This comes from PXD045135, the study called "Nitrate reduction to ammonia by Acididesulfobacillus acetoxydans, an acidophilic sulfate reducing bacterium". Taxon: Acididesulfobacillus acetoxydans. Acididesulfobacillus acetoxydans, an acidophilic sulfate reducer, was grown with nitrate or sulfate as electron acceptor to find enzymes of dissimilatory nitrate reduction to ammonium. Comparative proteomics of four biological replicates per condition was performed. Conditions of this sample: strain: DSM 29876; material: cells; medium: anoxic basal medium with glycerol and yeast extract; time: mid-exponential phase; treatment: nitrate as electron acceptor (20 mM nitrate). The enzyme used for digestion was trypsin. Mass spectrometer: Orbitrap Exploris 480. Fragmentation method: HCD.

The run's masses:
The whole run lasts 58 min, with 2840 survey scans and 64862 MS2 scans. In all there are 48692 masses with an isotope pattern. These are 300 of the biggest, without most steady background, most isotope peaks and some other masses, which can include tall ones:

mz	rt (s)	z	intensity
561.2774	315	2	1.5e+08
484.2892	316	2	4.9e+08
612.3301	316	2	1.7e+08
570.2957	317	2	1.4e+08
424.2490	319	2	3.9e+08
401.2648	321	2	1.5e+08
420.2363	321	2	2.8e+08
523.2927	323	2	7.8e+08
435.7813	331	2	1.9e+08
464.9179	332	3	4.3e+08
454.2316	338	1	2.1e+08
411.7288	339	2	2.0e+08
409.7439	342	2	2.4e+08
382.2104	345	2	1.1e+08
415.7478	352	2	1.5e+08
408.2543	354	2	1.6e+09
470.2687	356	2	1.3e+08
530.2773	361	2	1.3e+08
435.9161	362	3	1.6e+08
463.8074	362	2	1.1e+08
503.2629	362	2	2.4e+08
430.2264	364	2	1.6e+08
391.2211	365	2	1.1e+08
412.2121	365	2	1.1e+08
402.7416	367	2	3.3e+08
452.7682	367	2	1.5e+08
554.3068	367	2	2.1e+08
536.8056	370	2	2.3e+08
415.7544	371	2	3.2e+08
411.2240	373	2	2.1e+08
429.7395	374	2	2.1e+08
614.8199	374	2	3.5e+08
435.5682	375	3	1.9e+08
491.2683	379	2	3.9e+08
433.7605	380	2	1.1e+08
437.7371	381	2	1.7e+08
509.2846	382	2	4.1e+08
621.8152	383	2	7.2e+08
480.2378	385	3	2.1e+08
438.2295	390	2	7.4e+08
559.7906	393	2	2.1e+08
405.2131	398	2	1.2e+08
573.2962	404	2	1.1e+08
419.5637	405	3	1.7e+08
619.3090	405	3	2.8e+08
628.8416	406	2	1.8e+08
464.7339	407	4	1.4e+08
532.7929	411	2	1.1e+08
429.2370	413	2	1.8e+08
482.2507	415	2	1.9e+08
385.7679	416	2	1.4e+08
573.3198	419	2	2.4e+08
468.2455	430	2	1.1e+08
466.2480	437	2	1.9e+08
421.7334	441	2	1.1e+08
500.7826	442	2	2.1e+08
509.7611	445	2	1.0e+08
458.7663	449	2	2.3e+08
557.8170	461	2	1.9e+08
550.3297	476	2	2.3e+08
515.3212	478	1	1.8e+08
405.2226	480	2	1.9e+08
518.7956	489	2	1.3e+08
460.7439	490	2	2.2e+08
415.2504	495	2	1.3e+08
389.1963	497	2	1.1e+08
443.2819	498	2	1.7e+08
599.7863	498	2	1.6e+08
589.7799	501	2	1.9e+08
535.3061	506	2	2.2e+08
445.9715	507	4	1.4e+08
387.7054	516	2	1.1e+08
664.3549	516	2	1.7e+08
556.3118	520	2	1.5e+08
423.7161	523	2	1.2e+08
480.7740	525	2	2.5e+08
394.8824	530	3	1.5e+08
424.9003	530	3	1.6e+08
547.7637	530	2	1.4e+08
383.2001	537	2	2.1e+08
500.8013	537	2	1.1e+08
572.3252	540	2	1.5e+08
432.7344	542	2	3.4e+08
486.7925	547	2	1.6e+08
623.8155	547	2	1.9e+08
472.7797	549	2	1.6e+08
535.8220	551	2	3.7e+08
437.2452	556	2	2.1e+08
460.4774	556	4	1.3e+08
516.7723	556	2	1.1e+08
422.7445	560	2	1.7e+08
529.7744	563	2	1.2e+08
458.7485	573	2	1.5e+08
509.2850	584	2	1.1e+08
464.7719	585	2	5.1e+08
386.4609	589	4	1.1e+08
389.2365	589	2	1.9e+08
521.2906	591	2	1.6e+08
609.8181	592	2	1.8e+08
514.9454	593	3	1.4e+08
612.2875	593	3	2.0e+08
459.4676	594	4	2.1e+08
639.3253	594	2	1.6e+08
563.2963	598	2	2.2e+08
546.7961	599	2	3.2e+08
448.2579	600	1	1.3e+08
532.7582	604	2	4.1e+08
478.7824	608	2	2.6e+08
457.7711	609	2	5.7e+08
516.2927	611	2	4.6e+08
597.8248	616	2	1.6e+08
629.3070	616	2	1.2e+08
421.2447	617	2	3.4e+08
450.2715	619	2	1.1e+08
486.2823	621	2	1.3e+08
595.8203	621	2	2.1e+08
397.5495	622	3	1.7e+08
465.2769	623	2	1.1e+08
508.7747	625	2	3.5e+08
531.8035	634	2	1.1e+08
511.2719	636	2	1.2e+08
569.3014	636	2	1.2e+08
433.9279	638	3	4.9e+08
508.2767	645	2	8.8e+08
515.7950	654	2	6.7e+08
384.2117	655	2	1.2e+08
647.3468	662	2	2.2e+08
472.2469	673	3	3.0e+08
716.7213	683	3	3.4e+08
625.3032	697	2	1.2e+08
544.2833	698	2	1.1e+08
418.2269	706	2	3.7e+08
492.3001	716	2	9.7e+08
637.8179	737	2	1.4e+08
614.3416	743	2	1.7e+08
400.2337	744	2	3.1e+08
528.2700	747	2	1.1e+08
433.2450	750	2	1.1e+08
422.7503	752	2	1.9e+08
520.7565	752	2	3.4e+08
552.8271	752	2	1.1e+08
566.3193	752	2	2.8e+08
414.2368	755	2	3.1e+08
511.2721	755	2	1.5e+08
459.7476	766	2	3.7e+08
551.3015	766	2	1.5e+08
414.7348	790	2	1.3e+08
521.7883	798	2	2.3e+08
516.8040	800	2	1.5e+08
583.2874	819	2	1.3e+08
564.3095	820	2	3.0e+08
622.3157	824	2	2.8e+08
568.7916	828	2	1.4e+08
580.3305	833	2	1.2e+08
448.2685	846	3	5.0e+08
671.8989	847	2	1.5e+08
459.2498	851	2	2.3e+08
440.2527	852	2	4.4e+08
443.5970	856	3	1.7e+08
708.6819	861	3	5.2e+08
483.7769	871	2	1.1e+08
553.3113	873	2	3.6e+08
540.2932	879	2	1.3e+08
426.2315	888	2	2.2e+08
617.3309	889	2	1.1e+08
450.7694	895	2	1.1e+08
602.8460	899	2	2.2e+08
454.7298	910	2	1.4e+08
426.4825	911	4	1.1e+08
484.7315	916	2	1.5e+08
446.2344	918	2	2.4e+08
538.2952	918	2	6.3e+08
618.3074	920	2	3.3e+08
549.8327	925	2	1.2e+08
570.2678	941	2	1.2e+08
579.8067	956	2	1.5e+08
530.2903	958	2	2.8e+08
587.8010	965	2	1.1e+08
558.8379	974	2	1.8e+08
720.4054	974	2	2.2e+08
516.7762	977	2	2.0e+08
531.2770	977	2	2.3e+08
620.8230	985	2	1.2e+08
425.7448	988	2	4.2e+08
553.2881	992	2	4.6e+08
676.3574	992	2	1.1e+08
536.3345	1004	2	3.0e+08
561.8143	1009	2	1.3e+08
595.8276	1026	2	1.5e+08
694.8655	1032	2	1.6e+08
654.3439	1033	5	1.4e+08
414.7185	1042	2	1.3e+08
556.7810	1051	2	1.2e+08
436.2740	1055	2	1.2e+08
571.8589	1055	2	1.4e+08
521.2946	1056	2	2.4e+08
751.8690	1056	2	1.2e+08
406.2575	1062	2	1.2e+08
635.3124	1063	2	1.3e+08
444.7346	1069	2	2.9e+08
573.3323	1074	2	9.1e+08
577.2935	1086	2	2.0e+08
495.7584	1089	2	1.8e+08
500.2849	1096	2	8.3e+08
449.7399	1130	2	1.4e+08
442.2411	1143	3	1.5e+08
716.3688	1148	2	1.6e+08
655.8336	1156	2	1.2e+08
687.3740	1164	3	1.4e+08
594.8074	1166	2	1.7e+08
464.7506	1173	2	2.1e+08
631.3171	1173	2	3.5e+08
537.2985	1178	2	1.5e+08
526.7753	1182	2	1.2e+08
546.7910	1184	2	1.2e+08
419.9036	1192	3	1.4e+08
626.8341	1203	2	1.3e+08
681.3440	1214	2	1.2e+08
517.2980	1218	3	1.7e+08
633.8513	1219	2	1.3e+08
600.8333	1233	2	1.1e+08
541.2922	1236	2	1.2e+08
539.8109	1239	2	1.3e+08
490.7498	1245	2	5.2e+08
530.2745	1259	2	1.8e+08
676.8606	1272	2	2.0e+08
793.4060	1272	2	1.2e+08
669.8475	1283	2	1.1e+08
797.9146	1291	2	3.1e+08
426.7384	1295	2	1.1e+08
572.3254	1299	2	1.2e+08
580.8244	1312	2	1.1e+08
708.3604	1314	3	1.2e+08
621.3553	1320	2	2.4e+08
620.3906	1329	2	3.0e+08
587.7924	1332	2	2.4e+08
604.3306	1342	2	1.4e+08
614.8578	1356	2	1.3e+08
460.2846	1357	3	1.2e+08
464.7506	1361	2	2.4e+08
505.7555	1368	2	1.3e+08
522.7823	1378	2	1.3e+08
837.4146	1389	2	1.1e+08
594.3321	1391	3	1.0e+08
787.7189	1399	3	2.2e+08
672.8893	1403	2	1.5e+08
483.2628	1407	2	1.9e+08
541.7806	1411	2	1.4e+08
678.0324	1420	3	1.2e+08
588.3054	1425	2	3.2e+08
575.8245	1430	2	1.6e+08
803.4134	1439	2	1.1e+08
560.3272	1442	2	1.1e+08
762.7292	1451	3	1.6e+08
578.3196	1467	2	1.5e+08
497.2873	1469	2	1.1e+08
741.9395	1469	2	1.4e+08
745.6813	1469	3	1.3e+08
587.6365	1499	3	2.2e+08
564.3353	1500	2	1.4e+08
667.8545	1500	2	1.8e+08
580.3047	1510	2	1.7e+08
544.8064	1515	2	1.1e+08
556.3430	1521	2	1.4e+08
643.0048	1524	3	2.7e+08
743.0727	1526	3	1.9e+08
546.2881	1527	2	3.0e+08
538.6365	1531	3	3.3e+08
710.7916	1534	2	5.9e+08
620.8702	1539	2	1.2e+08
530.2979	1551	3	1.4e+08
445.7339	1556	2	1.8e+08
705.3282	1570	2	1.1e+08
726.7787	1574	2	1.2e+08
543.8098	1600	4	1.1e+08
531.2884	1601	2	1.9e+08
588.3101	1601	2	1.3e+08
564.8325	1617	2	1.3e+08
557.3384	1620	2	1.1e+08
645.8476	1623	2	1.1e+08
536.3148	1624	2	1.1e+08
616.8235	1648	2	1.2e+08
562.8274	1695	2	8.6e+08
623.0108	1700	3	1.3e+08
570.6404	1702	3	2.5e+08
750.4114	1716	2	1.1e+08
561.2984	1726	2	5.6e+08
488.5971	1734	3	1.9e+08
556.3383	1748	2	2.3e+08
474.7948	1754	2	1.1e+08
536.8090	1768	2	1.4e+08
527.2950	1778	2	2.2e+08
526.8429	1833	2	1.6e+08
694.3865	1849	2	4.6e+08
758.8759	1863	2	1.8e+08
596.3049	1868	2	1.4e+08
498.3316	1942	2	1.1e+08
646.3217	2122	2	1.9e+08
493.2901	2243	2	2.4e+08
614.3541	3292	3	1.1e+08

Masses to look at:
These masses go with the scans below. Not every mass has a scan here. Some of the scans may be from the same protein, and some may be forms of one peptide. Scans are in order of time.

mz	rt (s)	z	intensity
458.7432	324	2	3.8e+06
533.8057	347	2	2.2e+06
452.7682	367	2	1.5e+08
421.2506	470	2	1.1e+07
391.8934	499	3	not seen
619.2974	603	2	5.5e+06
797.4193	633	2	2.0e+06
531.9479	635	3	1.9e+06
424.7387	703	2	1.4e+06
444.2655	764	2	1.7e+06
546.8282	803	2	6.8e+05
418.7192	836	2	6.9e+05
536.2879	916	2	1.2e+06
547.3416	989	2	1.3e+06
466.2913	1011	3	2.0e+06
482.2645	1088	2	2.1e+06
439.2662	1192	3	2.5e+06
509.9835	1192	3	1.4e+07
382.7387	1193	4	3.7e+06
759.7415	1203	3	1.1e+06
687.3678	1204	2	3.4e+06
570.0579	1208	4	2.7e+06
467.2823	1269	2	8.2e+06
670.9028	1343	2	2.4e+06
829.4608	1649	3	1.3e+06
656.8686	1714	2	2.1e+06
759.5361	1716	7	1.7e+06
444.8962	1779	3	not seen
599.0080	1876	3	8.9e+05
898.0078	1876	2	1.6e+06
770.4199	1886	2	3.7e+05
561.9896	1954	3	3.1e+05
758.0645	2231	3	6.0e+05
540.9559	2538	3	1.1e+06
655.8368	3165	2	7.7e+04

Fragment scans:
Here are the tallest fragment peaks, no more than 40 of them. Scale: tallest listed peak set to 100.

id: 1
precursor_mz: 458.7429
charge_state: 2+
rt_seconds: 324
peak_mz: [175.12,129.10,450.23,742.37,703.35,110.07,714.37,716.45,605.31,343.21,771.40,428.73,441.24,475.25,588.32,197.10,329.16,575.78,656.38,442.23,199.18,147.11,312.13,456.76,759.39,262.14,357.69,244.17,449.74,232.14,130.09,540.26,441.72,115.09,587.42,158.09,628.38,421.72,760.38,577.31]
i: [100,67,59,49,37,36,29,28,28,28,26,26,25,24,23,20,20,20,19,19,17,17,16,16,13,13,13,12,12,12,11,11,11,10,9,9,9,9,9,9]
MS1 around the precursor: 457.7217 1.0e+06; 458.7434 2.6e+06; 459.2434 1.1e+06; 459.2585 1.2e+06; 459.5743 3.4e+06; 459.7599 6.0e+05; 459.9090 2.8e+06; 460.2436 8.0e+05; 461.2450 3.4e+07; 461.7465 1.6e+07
Ion assignments: 110.07 imm H, 158.09 y1-NH3, 175.12 y1, 197.10 b2-NH3, 312.13 b3-NH3, 329.16 b3, 421.72 y6-NH3 2+, 442.23 b4, 449.74 p-H2O 2+, 450.23 p-NH3 2+, 475.25 y3, 577.31 a5, 588.32 y4, 605.31 b5, 703.35 y5, 714.37 a6, 742.37 b6
What it could be:
#1 GRDIYHR | 99%
Source protein: HI0933 protein (DEACI_2484, A0A8S0W406)

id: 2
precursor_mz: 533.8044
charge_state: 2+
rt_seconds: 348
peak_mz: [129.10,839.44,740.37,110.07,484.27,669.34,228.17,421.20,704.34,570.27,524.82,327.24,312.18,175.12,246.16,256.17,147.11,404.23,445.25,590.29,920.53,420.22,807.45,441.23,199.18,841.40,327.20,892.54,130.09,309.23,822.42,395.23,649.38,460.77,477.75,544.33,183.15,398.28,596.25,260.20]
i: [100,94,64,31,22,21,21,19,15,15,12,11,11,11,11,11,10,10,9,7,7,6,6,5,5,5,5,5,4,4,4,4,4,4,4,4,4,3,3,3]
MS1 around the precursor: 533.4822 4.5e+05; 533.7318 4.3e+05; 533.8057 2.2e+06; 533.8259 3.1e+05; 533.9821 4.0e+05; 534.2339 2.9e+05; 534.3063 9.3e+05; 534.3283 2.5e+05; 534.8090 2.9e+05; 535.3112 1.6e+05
Ion assignments: 110.07 imm H, 175.12 y1, 228.17 b2, 309.23 b3-H2O, 312.18 y2, 327.24 b3, 398.28 b4, 420.22 y7 2+, 441.23 y3, 484.27 y8 2+, 570.27 y4, 669.34 y5, 740.37 y6, 822.42 y7-NH3, 839.44 y7
What it could be:
#1 VKVAVEEHR | 99%
Source protein: FCD domain protein (DEACI_0522, A0A8S0W1U0)

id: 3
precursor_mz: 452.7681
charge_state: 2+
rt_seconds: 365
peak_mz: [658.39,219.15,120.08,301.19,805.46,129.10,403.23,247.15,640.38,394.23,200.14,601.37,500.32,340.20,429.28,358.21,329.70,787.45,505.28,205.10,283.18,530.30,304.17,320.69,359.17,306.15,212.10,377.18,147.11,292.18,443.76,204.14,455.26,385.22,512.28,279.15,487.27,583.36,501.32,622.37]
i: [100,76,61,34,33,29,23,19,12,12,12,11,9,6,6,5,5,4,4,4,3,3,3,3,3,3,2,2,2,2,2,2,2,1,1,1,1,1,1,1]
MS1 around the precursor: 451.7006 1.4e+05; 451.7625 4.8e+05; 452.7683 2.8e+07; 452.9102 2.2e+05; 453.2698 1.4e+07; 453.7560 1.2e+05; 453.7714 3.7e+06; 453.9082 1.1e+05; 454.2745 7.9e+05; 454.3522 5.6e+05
Ion assignments: 120.08 imm F, 129.10 y1-H2O, 147.11 y1, 200.14 int AK, 204.14 y2, 205.10 int FG, 219.15 a2, 247.15 b2, 283.18 y3-H2O, 292.18 y6-H2O 2+, 301.19 y3, 304.17 b3, 306.15 int FGT, 320.69 y7-H2O 2+, 329.70 y7 2+, 358.21 int GTAK, 377.18 int FGTA, 394.23 y8-H2O 2+, 403.23 y8 2+, 429.28 y4, 443.76 p-H2O 2+, 500.32 y5, 583.36 y6-H2O, 601.37 y6, 640.38 y7-H2O, 658.39 y7, 787.45 y8-H2O, 805.46 y8
What it could be:
#1 VFGTAKPGK | 99%
Source protein: Glycoside hydrolase superfamily (DEACI_0510, A0A8S0XAI4)

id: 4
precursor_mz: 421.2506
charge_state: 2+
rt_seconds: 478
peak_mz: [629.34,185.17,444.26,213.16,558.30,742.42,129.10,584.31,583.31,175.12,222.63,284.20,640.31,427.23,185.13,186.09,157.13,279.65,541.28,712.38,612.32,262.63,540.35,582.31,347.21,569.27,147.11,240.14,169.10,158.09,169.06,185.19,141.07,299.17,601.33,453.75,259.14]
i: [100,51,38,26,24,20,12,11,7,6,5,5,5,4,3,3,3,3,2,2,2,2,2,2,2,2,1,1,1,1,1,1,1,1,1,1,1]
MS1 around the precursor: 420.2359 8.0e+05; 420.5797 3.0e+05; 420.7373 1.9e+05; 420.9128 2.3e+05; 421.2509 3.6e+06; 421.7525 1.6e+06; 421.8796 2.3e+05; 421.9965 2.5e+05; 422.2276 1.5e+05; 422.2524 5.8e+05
Ion assignments: 157.13 int LA-CO, 158.09 y1-NH3, 169.10 int PA, 175.12 y1, 185.13 int LA, 185.17 a2, 186.09 int AN, 213.16 b2, 222.63 y4 2+, 259.14 y2-NH3, 279.65 y5 2+, 284.20 b3, 299.17 int LAN, 347.21 y3, 427.23 y4-NH3, 444.26 y4, 541.28 y5-NH3, 558.30 y5, 612.32 y6-NH3, 629.34 y6, 742.42 y7
What it could be:
#1 VLANPATR | 99%
Source protein: Glycoside hydrolase superfamily (DEACI_0510, A0A8S0XAI4)

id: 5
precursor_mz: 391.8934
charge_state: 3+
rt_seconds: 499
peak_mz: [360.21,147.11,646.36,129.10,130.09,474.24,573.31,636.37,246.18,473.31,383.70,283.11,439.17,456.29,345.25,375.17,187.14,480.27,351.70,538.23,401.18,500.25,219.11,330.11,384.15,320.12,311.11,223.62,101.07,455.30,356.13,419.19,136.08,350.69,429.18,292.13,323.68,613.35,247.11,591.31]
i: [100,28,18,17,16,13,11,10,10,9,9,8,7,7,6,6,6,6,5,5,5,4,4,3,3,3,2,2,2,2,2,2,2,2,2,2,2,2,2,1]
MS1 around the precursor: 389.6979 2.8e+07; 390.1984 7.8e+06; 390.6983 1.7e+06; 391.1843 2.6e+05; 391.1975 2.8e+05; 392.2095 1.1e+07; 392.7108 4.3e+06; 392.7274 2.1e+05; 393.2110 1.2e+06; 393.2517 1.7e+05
Ion assignments: 129.10 y1-H2O, 130.09 y1-NH3, 147.11 y1, 187.14 a2, 480.27 y9 2+
What it could be:
#1 TLLSRPNTGSK | 60%
Source protein: Adenosylcobinamide kinase (DEACI_2454, A0A8S0Y384), if the peptide is right

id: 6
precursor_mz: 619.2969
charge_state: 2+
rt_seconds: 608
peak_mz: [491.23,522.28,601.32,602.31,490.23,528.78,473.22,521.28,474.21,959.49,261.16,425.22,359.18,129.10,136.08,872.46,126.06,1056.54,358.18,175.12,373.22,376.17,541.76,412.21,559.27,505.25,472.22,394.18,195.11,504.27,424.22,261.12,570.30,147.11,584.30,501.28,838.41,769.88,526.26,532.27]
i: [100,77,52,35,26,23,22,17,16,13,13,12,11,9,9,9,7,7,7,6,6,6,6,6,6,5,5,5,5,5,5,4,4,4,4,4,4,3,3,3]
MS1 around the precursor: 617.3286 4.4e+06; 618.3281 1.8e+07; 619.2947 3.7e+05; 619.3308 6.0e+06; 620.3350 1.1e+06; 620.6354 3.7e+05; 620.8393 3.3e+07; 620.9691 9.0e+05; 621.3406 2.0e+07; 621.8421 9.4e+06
Ion assignments: no assignments
What it could be: unidentified

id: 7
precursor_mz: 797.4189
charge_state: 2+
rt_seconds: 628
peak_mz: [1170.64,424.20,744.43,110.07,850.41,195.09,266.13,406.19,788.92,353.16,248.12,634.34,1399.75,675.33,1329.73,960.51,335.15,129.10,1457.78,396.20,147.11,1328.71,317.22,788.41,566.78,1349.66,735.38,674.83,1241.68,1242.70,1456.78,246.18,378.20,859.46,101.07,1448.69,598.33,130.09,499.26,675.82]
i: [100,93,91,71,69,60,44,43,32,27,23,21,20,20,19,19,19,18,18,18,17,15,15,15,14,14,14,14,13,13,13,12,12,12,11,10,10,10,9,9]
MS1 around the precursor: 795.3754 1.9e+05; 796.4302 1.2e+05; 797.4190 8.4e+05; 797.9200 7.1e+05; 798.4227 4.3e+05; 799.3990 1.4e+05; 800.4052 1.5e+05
Ion assignments: 101.07 imm Q, 110.07 imm H, 129.10 y1-H2O, 130.09 y1-NH3, 147.11 y1, 195.09 b2, 246.18 y2, 248.12 b3-H2O, 266.13 b3, 317.22 y3, 335.15 b4-H2O, 353.16 b4, 396.20 a5, 406.19 b5-H2O, 424.20 b5, 499.26 int PTTQA, 634.34 b7, 674.83 b14 2+, 675.33 b14 2+ isotope, 735.38 b8, 744.43 y7, 788.41 p-H2O 2+, 850.41 b9, 859.46 y8, 960.51 y9, 1170.64 y11, 1241.68 y12, 1328.71 y13, 1399.75 y14, 1456.78 y15, 1457.78 y15 isotope
What it could be:
#1 HGASAPLTDPTTQAVK | 99%
Source protein: HI0933 protein (DEACI_2484, A0A8S0W406)

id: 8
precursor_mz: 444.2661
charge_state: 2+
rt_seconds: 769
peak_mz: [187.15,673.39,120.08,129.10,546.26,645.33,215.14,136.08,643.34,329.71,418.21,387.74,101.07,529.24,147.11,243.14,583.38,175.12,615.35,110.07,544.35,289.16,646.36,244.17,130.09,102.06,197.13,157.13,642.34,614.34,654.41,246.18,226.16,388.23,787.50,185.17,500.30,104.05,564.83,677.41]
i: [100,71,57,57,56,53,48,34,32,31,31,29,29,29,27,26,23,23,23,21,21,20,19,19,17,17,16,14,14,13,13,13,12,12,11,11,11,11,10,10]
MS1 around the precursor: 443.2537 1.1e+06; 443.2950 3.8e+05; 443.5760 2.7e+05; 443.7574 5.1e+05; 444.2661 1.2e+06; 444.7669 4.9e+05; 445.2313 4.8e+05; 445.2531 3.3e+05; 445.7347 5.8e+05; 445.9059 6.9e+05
Ion assignments: 101.07 imm Q, 102.06 imm E, 129.10 y1-H2O, 130.09 y1-NH3, 147.11 y1, 187.15 a2, 197.13 b2-H2O, 215.14 b2, 244.17 y4 2+, 246.18 y2, 544.35 y5, 642.34 b6, 673.39 y6
What it could be:
#1 TLEGQIVK | 99%
Source protein: DGTPase (DEACI_1290, A0A8S0W5T7)

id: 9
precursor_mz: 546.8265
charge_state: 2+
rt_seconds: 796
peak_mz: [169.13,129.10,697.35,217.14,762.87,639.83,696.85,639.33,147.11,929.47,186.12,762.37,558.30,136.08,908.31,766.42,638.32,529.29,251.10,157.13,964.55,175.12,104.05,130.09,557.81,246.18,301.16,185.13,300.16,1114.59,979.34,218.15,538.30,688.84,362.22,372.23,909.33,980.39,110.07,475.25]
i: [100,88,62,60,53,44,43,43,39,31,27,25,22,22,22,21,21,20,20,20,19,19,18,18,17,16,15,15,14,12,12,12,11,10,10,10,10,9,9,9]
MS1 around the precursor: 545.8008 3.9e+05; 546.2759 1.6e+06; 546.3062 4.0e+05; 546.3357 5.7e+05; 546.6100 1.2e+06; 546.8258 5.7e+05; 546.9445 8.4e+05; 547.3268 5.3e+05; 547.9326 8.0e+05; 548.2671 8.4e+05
Ion assignments: 129.10 y1-H2O, 130.09 y1-NH3, 136.08 imm Y, 147.11 y1, 186.12 b2, 538.30 p-NH3 2+, 964.55 y10
What it could be:
#1 KGAYVAGVSLK | 90%
Source protein: FCD domain protein (DEACI_0522, A0A8S0W1U0)

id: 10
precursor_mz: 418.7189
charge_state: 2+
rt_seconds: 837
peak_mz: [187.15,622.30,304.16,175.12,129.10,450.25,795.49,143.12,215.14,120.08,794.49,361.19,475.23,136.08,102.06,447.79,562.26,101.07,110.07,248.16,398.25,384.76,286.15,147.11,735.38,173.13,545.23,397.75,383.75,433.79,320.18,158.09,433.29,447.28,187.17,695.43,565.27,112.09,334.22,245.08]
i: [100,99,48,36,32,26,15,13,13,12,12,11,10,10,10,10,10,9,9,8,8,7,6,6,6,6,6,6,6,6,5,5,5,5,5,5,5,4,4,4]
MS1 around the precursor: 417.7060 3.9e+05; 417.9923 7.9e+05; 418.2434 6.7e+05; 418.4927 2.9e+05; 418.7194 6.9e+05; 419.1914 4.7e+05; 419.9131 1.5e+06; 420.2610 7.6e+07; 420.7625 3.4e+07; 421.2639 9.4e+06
Ion assignments: 101.07 imm Q, 112.09 imm R-NH3, 120.08 imm F, 158.09 y1-NH3, 175.12 y1, 187.15 a2, 215.14 b2, 286.15 y2-NH3, 450.25 y3, 565.27 y4, 622.30 y5, 735.38 y6
What it could be:
#1 TLGDFQR | 99%
Source protein: Phenylacetate-coenzyme A ligase (DEACI_0825, A0A8S0XCR7)

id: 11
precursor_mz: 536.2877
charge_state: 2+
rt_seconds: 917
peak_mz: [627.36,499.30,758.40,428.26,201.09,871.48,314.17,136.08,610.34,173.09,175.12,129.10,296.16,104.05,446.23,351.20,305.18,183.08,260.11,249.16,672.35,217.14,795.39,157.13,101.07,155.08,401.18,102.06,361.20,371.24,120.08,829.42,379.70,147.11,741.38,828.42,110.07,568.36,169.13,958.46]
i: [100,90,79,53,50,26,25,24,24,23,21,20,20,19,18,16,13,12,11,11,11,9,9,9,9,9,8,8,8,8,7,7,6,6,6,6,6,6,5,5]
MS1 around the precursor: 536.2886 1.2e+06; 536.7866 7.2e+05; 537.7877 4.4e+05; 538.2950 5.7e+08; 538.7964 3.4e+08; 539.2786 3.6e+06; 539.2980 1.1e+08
Ion assignments: 101.07 imm Q, 102.06 a1, 104.05 imm M, 155.08 int GP, 173.09 a2, 175.12 y1, 183.08 b2-H2O, 201.09 b2, 260.11 int MQ, 296.16 b3-H2O, 314.17 b3, 371.24 y3, 379.70 y7 2+, 428.26 y4, 499.30 y5, 610.34 y6-NH3, 627.36 y6, 741.38 y7-NH3, 758.40 y7, 871.48 y8
What it could be:
#1 EALMQAGPVR | 99%
Source protein: Acriflavin resistance protein (DEACI_0233, A0A8S0XUN3)

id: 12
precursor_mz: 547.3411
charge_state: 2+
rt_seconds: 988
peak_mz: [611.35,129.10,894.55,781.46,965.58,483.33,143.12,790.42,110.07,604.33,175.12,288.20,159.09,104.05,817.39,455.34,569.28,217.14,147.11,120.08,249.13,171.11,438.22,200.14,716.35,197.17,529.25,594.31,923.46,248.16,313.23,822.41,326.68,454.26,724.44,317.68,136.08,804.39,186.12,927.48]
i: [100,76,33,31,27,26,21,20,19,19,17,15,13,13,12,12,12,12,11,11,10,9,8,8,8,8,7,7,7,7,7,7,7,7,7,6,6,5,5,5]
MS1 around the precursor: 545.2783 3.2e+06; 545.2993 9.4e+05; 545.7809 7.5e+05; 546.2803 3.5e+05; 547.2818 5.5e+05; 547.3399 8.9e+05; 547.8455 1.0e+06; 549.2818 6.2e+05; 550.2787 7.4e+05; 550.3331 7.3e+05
Ion assignments: 143.12 int LG-CO, 171.11 int LG, 175.12 y1, 200.14 b2, 288.20 y2, 313.23 b3, 455.34 a5, 483.33 b5, 611.35 y5, 724.44 y6, 781.46 y7, 894.55 y8, 965.58 y9
What it could be:
#1 KALGIPPEIR | 99%
Source protein: Nitroreductase family (DEACI_2086, A0A8S0W828)

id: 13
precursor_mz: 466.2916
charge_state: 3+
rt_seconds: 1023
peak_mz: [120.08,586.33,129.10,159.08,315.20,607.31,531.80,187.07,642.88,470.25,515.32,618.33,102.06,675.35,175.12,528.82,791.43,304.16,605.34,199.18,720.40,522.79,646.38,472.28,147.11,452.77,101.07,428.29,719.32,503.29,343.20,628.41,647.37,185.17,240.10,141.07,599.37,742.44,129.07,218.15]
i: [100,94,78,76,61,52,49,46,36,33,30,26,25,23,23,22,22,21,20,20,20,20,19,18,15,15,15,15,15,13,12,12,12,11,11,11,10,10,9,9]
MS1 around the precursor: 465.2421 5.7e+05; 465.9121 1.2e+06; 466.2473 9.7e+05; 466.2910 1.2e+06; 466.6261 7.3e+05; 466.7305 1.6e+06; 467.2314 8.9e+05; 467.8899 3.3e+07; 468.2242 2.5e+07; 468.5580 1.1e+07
Ion assignments: 129.10 y1-H2O, 147.11 y1, 218.15 y2, 315.20 y3, 428.29 y4, 515.32 y5, 599.37 y11 2+, 628.41 y6
What it could be:
#1 AKDKVLNISIPAK | 90%
Source protein: Glycoside hydrolase superfamily (DEACI_0510, A0A8S0XAI4)

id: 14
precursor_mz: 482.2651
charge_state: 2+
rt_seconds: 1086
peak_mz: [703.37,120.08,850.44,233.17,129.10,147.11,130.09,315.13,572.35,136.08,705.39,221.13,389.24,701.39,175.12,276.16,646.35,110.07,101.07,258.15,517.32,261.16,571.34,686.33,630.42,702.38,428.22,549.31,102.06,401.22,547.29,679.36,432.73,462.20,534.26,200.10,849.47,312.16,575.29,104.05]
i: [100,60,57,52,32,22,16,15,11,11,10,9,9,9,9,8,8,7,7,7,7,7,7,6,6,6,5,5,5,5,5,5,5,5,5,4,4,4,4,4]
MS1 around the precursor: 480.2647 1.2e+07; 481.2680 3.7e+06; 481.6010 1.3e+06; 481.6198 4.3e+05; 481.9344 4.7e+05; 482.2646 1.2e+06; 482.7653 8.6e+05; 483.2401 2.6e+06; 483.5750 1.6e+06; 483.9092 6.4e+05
Ion assignments: 101.07 imm Q, 102.06 imm E, 120.08 imm F, 129.10 y1-H2O, 130.09 y1-NH3, 147.11 y1, 233.17 a2, 258.15 y2-H2O, 261.16 b2, 276.16 y2, 315.13 int GEQ, 389.24 y3, 428.22 int GEQI, 462.20 int FGEQ, 547.29 a5, 575.29 b5, 646.35 y5, 686.33 y6-NH3, 703.37 y6, 850.44 y7
What it could be:
#1 LFGEQIEK | 99%
Source protein: Lyase citrate acyl carrier gamma chain citd signal direct (DEACI_2623, A0A8S0WGJ9)

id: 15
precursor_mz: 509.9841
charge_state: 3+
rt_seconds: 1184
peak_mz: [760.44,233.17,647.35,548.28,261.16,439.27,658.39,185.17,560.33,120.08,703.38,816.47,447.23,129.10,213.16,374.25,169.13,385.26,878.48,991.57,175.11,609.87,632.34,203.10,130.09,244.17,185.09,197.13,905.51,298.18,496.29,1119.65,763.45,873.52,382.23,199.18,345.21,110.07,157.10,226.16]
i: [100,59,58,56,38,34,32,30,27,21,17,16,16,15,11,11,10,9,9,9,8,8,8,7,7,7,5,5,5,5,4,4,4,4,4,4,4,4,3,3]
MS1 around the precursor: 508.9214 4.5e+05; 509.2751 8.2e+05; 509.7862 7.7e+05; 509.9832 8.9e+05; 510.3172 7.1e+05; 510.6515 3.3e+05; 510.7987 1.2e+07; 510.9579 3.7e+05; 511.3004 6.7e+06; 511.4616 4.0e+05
Ion assignments: 185.17 a2, 213.16 b2, 374.25 b7-H2O 2+, 382.23 y6 2+, 385.26 y3, 439.27 y11 3+, 496.29 y8 2+, 560.33 y9 2+, 609.87 y10 2+, 658.39 y11 2+, 763.45 y6, 878.48 y7, 991.57 y8, 1119.65 y9
What it could be:
#1 LVPVKLDSYKPLR | 99%
Source protein: FCD domain protein (DEACI_0522, A0A8S0W1U0)
Likely co-fragmented peptide: TTLATWTPK, 2+, precursor 509.79. Ions: 203.10 b2, 244.17 y2, 345.21 y3, 632.34 y5, 703.38 y6, 816.47 y7

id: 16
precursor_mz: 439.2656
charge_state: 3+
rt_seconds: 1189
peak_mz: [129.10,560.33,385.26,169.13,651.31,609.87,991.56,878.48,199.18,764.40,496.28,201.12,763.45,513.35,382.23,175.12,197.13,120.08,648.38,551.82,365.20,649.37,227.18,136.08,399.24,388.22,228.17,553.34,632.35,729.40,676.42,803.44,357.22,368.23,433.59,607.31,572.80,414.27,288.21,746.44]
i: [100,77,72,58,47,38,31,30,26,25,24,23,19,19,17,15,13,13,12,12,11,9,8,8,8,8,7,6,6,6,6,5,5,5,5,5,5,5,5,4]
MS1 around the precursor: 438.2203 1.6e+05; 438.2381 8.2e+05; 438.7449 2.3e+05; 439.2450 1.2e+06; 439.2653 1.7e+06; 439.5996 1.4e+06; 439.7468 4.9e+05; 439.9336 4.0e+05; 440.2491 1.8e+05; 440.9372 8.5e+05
Compared with scan 15, this peptide measures about 212.16 Da lighter. The two peak together, so the shorter may have broken off the longer in the ion source. Recurring here: that scan's y3, y6, y6 2+, y7, y8, y8 2+, y9 2+ and y10 2+.
Ion assignments: 136.08 imm Y, 169.13 a2, 175.12 y1, 197.13 b2, 228.17 int VK, 288.21 y2, 357.22 int KLD, 368.23 y3-NH3, 382.23 y6 2+, 385.26 y3, 496.28 y8 2+, 513.35 y4, 551.82 y9-NH3 2+, 553.34 b5, 560.33 y9 2+, 609.87 y10 2+, 676.42 y5, 763.45 y6, 803.44 b7, 878.48 y7, 991.56 y8
What it could be:
#1 PVKLDSYKPLR | 99%
Source protein: FCD domain protein (DEACI_0522, A0A8S0W1U0)

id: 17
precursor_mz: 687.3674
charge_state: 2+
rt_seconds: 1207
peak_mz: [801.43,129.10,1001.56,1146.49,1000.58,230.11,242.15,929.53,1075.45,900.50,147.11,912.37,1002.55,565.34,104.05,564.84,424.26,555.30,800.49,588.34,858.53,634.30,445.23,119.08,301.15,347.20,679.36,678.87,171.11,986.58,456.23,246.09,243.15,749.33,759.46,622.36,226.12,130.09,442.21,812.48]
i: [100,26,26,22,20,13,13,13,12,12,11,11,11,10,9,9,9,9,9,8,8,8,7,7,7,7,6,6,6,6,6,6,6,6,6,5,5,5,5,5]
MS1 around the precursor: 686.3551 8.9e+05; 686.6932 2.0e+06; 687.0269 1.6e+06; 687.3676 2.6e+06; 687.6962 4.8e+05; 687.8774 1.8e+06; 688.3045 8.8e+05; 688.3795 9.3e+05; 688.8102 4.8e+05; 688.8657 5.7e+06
Ion assignments: 104.05 imm M, 171.11 b2, 242.15 b3, 456.23 b5-H2O, 555.30 b6-H2O, 801.43 y8, 900.50 y9
What it could be:
#1 LGAMTVPISGGNTR | 90%
Source protein: Phenylacetate-coenzyme A ligase (DEACI_0825, A0A8S0XCR7)
Likely co-fragmented peptide: MNKAELVAAVAEK, 2+, precursor 687.38. Ions: 147.11 y1, 246.09 b2, 347.20 y3, 445.23 b4, 588.34 y6, 929.53 y9

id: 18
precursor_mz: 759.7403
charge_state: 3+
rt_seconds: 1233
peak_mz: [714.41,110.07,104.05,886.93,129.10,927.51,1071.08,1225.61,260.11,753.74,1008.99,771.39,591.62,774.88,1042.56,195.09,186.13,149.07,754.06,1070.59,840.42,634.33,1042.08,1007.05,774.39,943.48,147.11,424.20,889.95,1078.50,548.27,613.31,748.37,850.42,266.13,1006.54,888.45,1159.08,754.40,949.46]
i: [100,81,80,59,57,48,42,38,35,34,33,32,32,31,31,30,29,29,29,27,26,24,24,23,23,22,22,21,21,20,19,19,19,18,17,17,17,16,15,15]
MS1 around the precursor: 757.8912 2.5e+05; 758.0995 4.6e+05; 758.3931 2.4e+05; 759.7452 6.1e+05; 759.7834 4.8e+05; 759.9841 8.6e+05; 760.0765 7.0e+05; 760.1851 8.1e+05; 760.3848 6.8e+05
Compared with scan 7, this peptide measures about 683.38 Da heavier. The peaks in common include scan 7's b2, b3, b5, b7 and b9.
Ion assignments: 110.07 imm H, 195.09 b2, 266.13 b3, 424.20 b5, 634.33 b7, 714.41 y12 2+, 753.74 p-H2O 3+, 754.06 p-NH3 3+, 850.42 b9, 927.51 y16 2+, 1006.54 y18 2+, 1007.05 y18 2+ isotope, 1042.08 y19 2+, 1070.59 y20 2+
What it could be:
#1 HGASAPLTDPTTQAVKEIERR | 90%
Source protein: HI0933 protein (DEACI_2484, A0A8S0W406)

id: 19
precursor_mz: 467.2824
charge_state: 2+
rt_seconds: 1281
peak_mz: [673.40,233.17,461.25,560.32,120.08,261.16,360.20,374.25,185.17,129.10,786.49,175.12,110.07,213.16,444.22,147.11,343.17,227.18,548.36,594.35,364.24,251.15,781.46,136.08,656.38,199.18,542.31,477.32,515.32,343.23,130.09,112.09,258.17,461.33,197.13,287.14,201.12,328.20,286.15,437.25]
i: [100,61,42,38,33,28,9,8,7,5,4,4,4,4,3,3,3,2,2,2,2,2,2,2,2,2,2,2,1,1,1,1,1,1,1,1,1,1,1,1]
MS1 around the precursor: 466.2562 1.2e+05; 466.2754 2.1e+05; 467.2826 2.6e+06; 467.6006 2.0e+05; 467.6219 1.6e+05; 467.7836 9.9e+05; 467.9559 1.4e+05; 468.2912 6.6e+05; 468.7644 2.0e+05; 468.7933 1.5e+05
Ion assignments: 112.09 imm R-NH3, 120.08 imm F, 175.12 y1, 185.17 int LV-CO, 199.18 int IL-CO, 201.12 int VT, 213.16 int LV, 227.18 int IL, 233.17 a2, 261.16 b2, 286.15 y3-NH3, 287.14 int TGGA, 328.20 y7-H2O 2+, 343.17 y4-NH3, 360.20 y4, 374.25 b3, 444.22 y5-NH3, 461.25 y5, 542.31 y6-H2O, 560.32 y6, 656.38 y7-NH3, 673.40 y7, 786.49 y8
What it could be:
#1 FILVTGGAR | 99%
Source protein: Adenosylcobinamide kinase (DEACI_2454, A0A8S0Y384)

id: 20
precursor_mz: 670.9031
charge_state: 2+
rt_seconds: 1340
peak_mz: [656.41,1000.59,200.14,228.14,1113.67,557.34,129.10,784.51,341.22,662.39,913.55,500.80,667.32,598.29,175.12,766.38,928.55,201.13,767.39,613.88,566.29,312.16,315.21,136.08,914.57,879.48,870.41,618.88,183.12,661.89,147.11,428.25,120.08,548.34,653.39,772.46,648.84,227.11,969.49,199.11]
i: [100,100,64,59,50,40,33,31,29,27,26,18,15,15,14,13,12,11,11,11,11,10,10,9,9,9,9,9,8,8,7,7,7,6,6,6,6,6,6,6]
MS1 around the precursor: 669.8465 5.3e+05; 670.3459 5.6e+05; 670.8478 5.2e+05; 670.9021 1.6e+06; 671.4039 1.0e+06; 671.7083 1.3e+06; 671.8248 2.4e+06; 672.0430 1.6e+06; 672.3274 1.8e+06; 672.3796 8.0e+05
Ion assignments: 175.12 y1, 183.12 int LS-H2O, 200.14 a2, 201.13 int LS, 228.14 b2, 341.22 b3, 428.25 b4, 500.80 y9 2+, 548.34 y10-H2O 2+, 557.34 y10 2+, 613.88 y11 2+, 656.41 y6, 662.39 p-NH3 2+, 784.51 y7, 913.55 y8, 1000.59 y9, 1113.67 y10
What it could be:
#1 NLLSEKPLALSR | 99%
Source protein: Oxidoreductase family, NAD-binding Rossmann fold (DEACI_3317, A0A8S0W4W3)

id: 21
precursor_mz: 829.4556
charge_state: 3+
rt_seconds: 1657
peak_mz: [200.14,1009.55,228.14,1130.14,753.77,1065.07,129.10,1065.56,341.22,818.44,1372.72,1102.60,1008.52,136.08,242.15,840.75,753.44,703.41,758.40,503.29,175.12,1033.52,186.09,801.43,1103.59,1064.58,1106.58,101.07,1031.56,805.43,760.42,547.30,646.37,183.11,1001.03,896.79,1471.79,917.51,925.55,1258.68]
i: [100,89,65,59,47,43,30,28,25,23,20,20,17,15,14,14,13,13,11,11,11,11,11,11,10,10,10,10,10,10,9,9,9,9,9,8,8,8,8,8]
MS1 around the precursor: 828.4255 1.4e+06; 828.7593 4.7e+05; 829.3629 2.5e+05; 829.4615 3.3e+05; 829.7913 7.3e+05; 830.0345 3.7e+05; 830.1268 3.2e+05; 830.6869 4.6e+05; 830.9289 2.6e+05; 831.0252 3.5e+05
Ion assignments: 101.07 imm Q, 175.12 y1, 186.09 int AN, 200.14 a2, 228.14 b2, 242.15 int IQ, 341.22 b3, 503.29 y5, 547.30 int PALQH, 646.37 int PALQHV, 703.41 y7, 818.44 y8, 917.51 y9, 1001.03 y20-NH3 2+, 1009.55 y20 2+, 1031.56 y10, 1065.07 y21-NH3 2+, 1102.60 y11, 1258.68 y13, 1372.72 y14, 1471.79 y15
What it could be:
#1 NIIQPALQHVNGVANVDTVGGLTR | 99%
Source protein: Acriflavin resistance protein (DEACI_0233, A0A8S0XUN3)

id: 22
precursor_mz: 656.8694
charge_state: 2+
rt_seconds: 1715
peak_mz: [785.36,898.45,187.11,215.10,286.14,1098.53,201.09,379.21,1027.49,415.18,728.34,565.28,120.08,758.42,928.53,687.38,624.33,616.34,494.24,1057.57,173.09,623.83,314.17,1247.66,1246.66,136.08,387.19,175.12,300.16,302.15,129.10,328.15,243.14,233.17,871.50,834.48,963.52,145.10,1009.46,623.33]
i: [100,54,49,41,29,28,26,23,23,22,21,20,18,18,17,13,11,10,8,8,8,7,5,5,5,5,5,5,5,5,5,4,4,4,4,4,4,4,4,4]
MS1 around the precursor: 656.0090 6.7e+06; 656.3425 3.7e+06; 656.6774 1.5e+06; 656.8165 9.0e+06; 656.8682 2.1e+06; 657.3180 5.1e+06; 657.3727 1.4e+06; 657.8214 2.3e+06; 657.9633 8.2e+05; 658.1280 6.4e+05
Ion assignments: 175.12 y1, 616.34 y6, 687.38 y7, 758.42 y8, 871.50 y9, 928.53 y10, 1057.57 y11
What it could be:
#1 AALEGLAAGLAAER | 90%
Source protein: FCD domain protein (DEACI_0522, A0A8S0W1U0)
Likely co-fragmented peptide: DVAELGYADFGR, 2+, precursor 656.82. Ions: 215.10 b2, 286.14 b3, 379.21 y3, 415.18 b4, 494.24 y4, 565.28 y5, 728.34 y6, 785.36 y7, 898.45 y8, 1027.49 y9, 1098.53 y10

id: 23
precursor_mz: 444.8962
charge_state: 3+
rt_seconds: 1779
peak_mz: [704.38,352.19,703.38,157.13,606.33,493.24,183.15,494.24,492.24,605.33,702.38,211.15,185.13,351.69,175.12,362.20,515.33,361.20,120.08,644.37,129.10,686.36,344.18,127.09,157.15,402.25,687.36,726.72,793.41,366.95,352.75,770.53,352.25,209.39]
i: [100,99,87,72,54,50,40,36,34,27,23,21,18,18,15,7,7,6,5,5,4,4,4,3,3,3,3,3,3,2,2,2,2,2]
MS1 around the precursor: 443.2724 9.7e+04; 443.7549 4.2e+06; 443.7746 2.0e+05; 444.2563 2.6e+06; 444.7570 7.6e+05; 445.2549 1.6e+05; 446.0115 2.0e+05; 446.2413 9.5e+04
Ion assignments: no assignments
What it could be: unassigned

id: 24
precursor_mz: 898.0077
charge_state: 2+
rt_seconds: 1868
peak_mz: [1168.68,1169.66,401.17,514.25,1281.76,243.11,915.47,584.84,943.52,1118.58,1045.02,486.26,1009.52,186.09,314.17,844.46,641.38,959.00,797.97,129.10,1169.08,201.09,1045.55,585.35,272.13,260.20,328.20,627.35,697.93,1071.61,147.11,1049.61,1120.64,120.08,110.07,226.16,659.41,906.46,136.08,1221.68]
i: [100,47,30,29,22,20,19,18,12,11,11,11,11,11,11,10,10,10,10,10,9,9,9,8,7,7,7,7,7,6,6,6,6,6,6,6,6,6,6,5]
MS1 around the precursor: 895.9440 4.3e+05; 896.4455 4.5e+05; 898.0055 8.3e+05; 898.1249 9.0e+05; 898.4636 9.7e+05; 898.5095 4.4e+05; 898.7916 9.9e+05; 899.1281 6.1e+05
Ion assignments: 201.09 b2, 226.16 int PK, 272.13 b3, 314.17 int AEI, 328.20 y3-NH3, 401.17 b4, 486.26 a5, 514.25 b5, 584.84 y11 2+, 627.35 b6, 641.38 y12 2+, 697.93 y13 2+, 797.97 y15 2+, 844.46 y8, 943.52 y9, 1071.61 y10, 1168.68 y11, 1281.76 y12
What it could be:
#1 AEAEILPKVEELAGVAR | 99%
Source protein: Adenosylcobinamide kinase (DEACI_2454, A0A8S0Y384)

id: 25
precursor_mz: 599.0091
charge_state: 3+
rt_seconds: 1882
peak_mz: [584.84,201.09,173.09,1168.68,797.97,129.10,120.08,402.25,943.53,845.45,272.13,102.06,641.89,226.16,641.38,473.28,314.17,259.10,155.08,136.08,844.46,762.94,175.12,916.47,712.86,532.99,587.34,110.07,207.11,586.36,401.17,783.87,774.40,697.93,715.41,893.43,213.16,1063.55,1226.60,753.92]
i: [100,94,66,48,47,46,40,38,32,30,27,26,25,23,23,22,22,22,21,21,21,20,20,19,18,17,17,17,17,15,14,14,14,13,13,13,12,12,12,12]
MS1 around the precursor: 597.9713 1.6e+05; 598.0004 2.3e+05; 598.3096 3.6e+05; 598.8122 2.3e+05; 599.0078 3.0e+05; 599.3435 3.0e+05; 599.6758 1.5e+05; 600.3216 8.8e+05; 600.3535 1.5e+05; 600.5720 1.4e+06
Same neutral mass as scan 24, in a different charge state and at about the same time. Recurring here: that scan's b4, y8, y9, y11, y11 2+, y12 2+, y13 2+ and y15 2+.
Ion assignments: 102.06 imm E, 173.09 a2, 175.12 y1, 201.09 b2, 226.16 int PK, 272.13 b3, 314.17 int AEI, 401.17 b4, 402.25 y4, 473.28 y5, 584.84 y11 2+, 586.36 y6, 641.38 y12 2+, 641.89 y12 2+ isotope, 697.93 y13 2+, 715.41 y7, 753.92 y14-NH3 2+, 797.97 y15 2+, 844.46 y8, 943.53 y9, 1168.68 y11
What it could be:
#1 AEAEILPKVEELAGVAR | 99%
Source protein: Adenosylcobinamide kinase (DEACI_2454, A0A8S0Y384)

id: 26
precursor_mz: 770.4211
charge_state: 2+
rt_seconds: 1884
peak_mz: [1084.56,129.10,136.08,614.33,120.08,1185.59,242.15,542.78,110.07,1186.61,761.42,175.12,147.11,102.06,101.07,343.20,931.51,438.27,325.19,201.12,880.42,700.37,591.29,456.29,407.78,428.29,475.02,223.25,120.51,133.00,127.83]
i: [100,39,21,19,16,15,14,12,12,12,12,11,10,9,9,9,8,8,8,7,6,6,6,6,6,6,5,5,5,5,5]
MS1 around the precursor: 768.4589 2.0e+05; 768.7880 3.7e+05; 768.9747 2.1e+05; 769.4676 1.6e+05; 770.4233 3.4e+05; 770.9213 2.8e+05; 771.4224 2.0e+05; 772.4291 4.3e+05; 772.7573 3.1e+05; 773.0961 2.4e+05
Ion assignments: 101.07 a2, 102.06 imm E, 175.12 y1, 242.15 b3, 428.29 a5, 438.27 b5-H2O, 456.29 b5, 542.78 y9 2+, 614.33 y5, 761.42 p-H2O 2+, 1084.56 y9, 1185.59 y10
What it could be:
#1 AGLLTPMELPENVR | 90%
Source protein: DGTPase (DEACI_1290, A0A8S0W5T7)

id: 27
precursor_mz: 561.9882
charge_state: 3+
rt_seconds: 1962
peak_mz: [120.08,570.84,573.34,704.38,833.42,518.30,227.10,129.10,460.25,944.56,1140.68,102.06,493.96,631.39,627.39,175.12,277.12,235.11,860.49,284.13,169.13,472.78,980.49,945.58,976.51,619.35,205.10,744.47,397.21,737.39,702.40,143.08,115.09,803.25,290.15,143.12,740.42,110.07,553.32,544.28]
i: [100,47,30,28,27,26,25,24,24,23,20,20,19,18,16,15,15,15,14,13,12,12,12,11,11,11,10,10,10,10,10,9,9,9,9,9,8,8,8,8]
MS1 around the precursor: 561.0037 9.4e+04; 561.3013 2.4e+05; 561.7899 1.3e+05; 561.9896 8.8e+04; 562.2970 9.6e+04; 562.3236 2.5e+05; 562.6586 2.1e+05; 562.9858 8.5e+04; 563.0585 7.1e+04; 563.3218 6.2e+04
Ion assignments: 102.06 imm E, 120.08 imm F, 175.12 y1, 205.10 b2, 227.10 int PE, 284.13 int GPE, 397.21 int GPEL, 472.78 y8 2+, 493.96 y13 3+, 518.30 y4, 544.28 b5, 570.84 y10 2+, 627.39 y11 2+, 631.39 y5, 740.42 y13 2+, 744.47 y6, 944.56 y8, 1140.68 y10
What it could be:
#1 FGPELPVAELISQKR | 99%
Source protein: NAD dependent epimerase/dehydratase family (DEACI_0036, A0A8S0X782)

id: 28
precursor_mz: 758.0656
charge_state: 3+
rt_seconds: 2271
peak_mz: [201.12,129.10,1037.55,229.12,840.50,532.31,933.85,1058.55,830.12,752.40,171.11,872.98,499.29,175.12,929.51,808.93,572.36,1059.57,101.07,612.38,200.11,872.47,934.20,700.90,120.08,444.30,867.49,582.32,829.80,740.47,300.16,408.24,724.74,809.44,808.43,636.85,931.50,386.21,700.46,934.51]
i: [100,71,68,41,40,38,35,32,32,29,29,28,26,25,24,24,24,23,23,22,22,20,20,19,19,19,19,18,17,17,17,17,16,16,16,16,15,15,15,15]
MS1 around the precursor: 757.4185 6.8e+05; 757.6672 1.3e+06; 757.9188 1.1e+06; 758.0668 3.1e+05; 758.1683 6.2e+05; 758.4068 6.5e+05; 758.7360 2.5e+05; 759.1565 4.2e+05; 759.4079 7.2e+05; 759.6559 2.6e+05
Ion assignments: 120.08 imm F, 129.10 y1-H2O, 171.11 a2, 752.40 p-NH3 3+, 840.50 y8, 1037.55 y19 2+
What it could be:
#1 TPPAERNDFSAFVSALHTALK | 60%
Source protein: Glycoside hydrolase superfamily (DEACI_0510, A0A8S0XAI4), if the peptide is right

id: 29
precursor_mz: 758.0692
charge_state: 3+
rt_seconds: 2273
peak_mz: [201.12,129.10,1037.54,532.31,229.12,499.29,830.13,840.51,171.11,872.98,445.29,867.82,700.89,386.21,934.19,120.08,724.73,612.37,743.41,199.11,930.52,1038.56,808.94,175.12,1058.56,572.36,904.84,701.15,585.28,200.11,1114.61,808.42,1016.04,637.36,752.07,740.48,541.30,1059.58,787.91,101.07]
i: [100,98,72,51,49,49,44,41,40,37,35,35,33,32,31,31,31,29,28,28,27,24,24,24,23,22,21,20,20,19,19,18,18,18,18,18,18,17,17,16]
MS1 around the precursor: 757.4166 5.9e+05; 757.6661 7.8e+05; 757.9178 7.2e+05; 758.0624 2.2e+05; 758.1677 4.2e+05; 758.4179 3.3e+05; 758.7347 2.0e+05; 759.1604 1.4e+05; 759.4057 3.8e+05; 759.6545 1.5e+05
Ion assignments: 120.08 imm F, 129.10 y1-H2O, 171.11 a2, 199.11 b2, 752.07 p-H2O 3+, 840.51 y8, 1037.54 y19 2+
What it could be:
#1 TPPAERNDFSAFVSALHTALK | 60%
Source protein: Glycoside hydrolase superfamily (DEACI_0510, A0A8S0XAI4), if the peptide is right

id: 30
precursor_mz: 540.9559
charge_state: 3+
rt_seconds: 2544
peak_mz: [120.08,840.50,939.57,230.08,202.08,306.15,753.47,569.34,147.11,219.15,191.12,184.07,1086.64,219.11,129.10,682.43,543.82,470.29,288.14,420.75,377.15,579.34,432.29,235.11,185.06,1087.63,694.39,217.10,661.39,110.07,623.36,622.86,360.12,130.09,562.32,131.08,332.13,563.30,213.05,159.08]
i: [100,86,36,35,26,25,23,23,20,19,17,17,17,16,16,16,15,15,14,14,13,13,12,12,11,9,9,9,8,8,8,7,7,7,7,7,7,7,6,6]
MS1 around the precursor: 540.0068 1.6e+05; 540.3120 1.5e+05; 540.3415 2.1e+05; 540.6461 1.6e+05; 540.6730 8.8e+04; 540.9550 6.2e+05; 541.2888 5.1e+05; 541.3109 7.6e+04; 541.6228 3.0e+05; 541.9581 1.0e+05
Ion assignments: 110.07 imm H, 120.08 imm F, 129.10 y1-H2O, 130.09 y1-NH3, 131.08 int SA-CO, 147.11 y1, 159.08 int SA, 191.12 int AF-CO, 202.08 a2, 213.05 b2-NH3, 217.10 int FS-H2O, 219.11 int AF, 230.08 b2, 235.11 int FS, 288.14 int FSA-H2O, 306.15 int FSA, 360.12 b3-NH3, 377.15 b3, 420.75 y8 2+, 432.29 y4, 470.29 y9 2+, 543.82 y10 2+, 569.34 y5, 579.34 y11 2+, 622.86 y12 2+, 623.36 y12 2+ isotope, 682.43 y6, 753.47 y7, 840.50 y8, 939.57 y9, 1086.64 y10
What it could be:
#1 NDFSAFVSALHTALK | 99%
Source protein: Glycoside hydrolase superfamily (DEACI_0510, A0A8S0XAI4)

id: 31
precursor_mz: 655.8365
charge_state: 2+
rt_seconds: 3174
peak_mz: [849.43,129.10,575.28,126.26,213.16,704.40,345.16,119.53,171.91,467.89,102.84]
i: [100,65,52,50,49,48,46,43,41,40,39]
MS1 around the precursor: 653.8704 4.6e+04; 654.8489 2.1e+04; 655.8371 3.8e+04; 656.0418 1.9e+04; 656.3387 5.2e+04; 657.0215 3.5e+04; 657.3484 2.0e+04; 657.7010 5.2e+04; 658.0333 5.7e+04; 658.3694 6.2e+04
Ion assignments: 129.10 y1-H2O, 704.40 y5
What it could be:
#1 KPEDHQSWRK | 60%
Source protein: Transposase (DEACI_2639, A0A8S0W3S9), if the peptide is right

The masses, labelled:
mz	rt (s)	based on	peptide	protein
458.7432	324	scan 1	GRDIYHR	HI0933 protein (A0A8S0W406)
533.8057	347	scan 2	VKVAVEEHR	FCD domain protein (A0A8S0W1U0)
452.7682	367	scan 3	VFGTAKPGK	Glycoside hydrolase superfamily (A0A8S0XAI4)
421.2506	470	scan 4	VLANPATR	Glycoside hydrolase superfamily (A0A8S0XAI4)
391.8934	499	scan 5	TLLSRPNTGSK (uncertain)	Adenosylcobinamide kinase (A0A8S0Y384), if the peptide is right
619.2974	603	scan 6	no label	-
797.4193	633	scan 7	HGASAPLTDPTTQAVK	HI0933 protein (A0A8S0W406)
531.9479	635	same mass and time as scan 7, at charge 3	HGASAPLTDPTTQAVK	HI0933 protein (A0A8S0W406)
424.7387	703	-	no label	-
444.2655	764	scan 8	TLEGQIVK	DGTPase (A0A8S0W5T7)
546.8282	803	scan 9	KGAYVAGVSLK	FCD domain protein (A0A8S0W1U0)
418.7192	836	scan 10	TLGDFQR	Phenylacetate-coenzyme A ligase (A0A8S0XCR7)
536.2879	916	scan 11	EALMQAGPVR	Acriflavin resistance protein (A0A8S0XUN3)
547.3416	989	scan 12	KALGIPPEIR	Nitroreductase family (A0A8S0W828)
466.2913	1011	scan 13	AKDKVLNISIPAK	Glycoside hydrolase superfamily (A0A8S0XAI4)
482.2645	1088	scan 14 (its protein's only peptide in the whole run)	LFGEQIEK	Lyase citrate acyl carrier gamma chain citd signal direct (A0A8S0WGJ9) (rests on one peptide)
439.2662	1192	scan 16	PVKLDSYKPLR	FCD domain protein (A0A8S0W1U0)
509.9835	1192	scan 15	LVPVKLDSYKPLR	FCD domain protein (A0A8S0W1U0)
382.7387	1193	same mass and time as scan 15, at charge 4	LVPVKLDSYKPLR	FCD domain protein (A0A8S0W1U0)
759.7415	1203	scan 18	HGASAPLTDPTTQAVKEIERR	HI0933 protein (A0A8S0W406)
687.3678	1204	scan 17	LGAMTVPISGGNTR	Phenylacetate-coenzyme A ligase (A0A8S0XCR7)
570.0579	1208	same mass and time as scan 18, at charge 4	HGASAPLTDPTTQAVKEIERR	HI0933 protein (A0A8S0W406)
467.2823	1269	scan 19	FILVTGGAR	Adenosylcobinamide kinase (A0A8S0Y384)
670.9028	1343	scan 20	NLLSEKPLALSR	Oxidoreductase family, NAD-binding Rossmann fold (A0A8S0W4W3)
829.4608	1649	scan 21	NIIQPALQHVNGVANVDTVGGLTR	Acriflavin resistance protein (A0A8S0XUN3)
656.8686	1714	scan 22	AALEGLAAGLAAER	FCD domain protein (A0A8S0W1U0)
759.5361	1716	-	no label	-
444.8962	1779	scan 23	no label	-
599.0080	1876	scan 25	AEAEILPKVEELAGVAR	Adenosylcobinamide kinase (A0A8S0Y384)
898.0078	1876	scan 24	AEAEILPKVEELAGVAR	Adenosylcobinamide kinase (A0A8S0Y384)
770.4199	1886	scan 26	AGLLTPMELPENVR	DGTPase (A0A8S0W5T7)
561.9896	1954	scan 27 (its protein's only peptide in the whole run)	FGPELPVAELISQKR	NAD dependent epimerase/dehydratase family (A0A8S0X782) (rests on one peptide)
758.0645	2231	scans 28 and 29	TPPAERNDFSAFVSALHTALK (uncertain)	Glycoside hydrolase superfamily (A0A8S0XAI4), if the peptide is right
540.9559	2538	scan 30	NDFSAFVSALHTALK	Glycoside hydrolase superfamily (A0A8S0XAI4)
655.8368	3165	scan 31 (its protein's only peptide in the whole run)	KPEDHQSWRK (uncertain)	Transposase (A0A8S0W3S9), if the peptide is right (rests on one peptide)

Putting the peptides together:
- Scans 1, 7 and 18: 3 peptides of HI0933 protein (DEACI_2484, A0A8S0W406). These scans cover residues 36-42 and 120-140 of its 479 residues.
- Scans 2, 9, 15, 16 and 22: 5 peptides of FCD domain protein (DEACI_0522, A0A8S0W1U0). These scans cover residues 5-17, 74-84, 94-107 and 178-186 of its 229 residues.
- Scans 3, 4, 13 and 30: 4 peptides of Glycoside hydrolase superfamily (DEACI_0510, A0A8S0XAI4). These scans cover residues 142-149, 181-208 and 374-382 of its 382 residues. Scans 28 and 29 may belong here too.
- Scans 8 and 26: 2 peptides of DGTPase (DEACI_1290, A0A8S0W5T7). These scans cover residues 205-212 and 230-243 of its 363 residues.
- Scans 10 and 17: 2 peptides of Phenylacetate-coenzyme A ligase (DEACI_0825, A0A8S0XCR7). These scans cover residues 42-48 and 140-153 of its 419 residues.
- Scans 11 and 21: 2 peptides of Acriflavin resistance protein (DEACI_0233, A0A8S0XUN3). These scans cover residues 158-181 and 951-960 of its 1060 residues.
- Scans 19, 24 and 25: 2 peptides of Adenosylcobinamide kinase (DEACI_2454, A0A8S0Y384). These scans cover residues 4-12 and 118-134 of its 211 residues. Scan 5 may belong here too.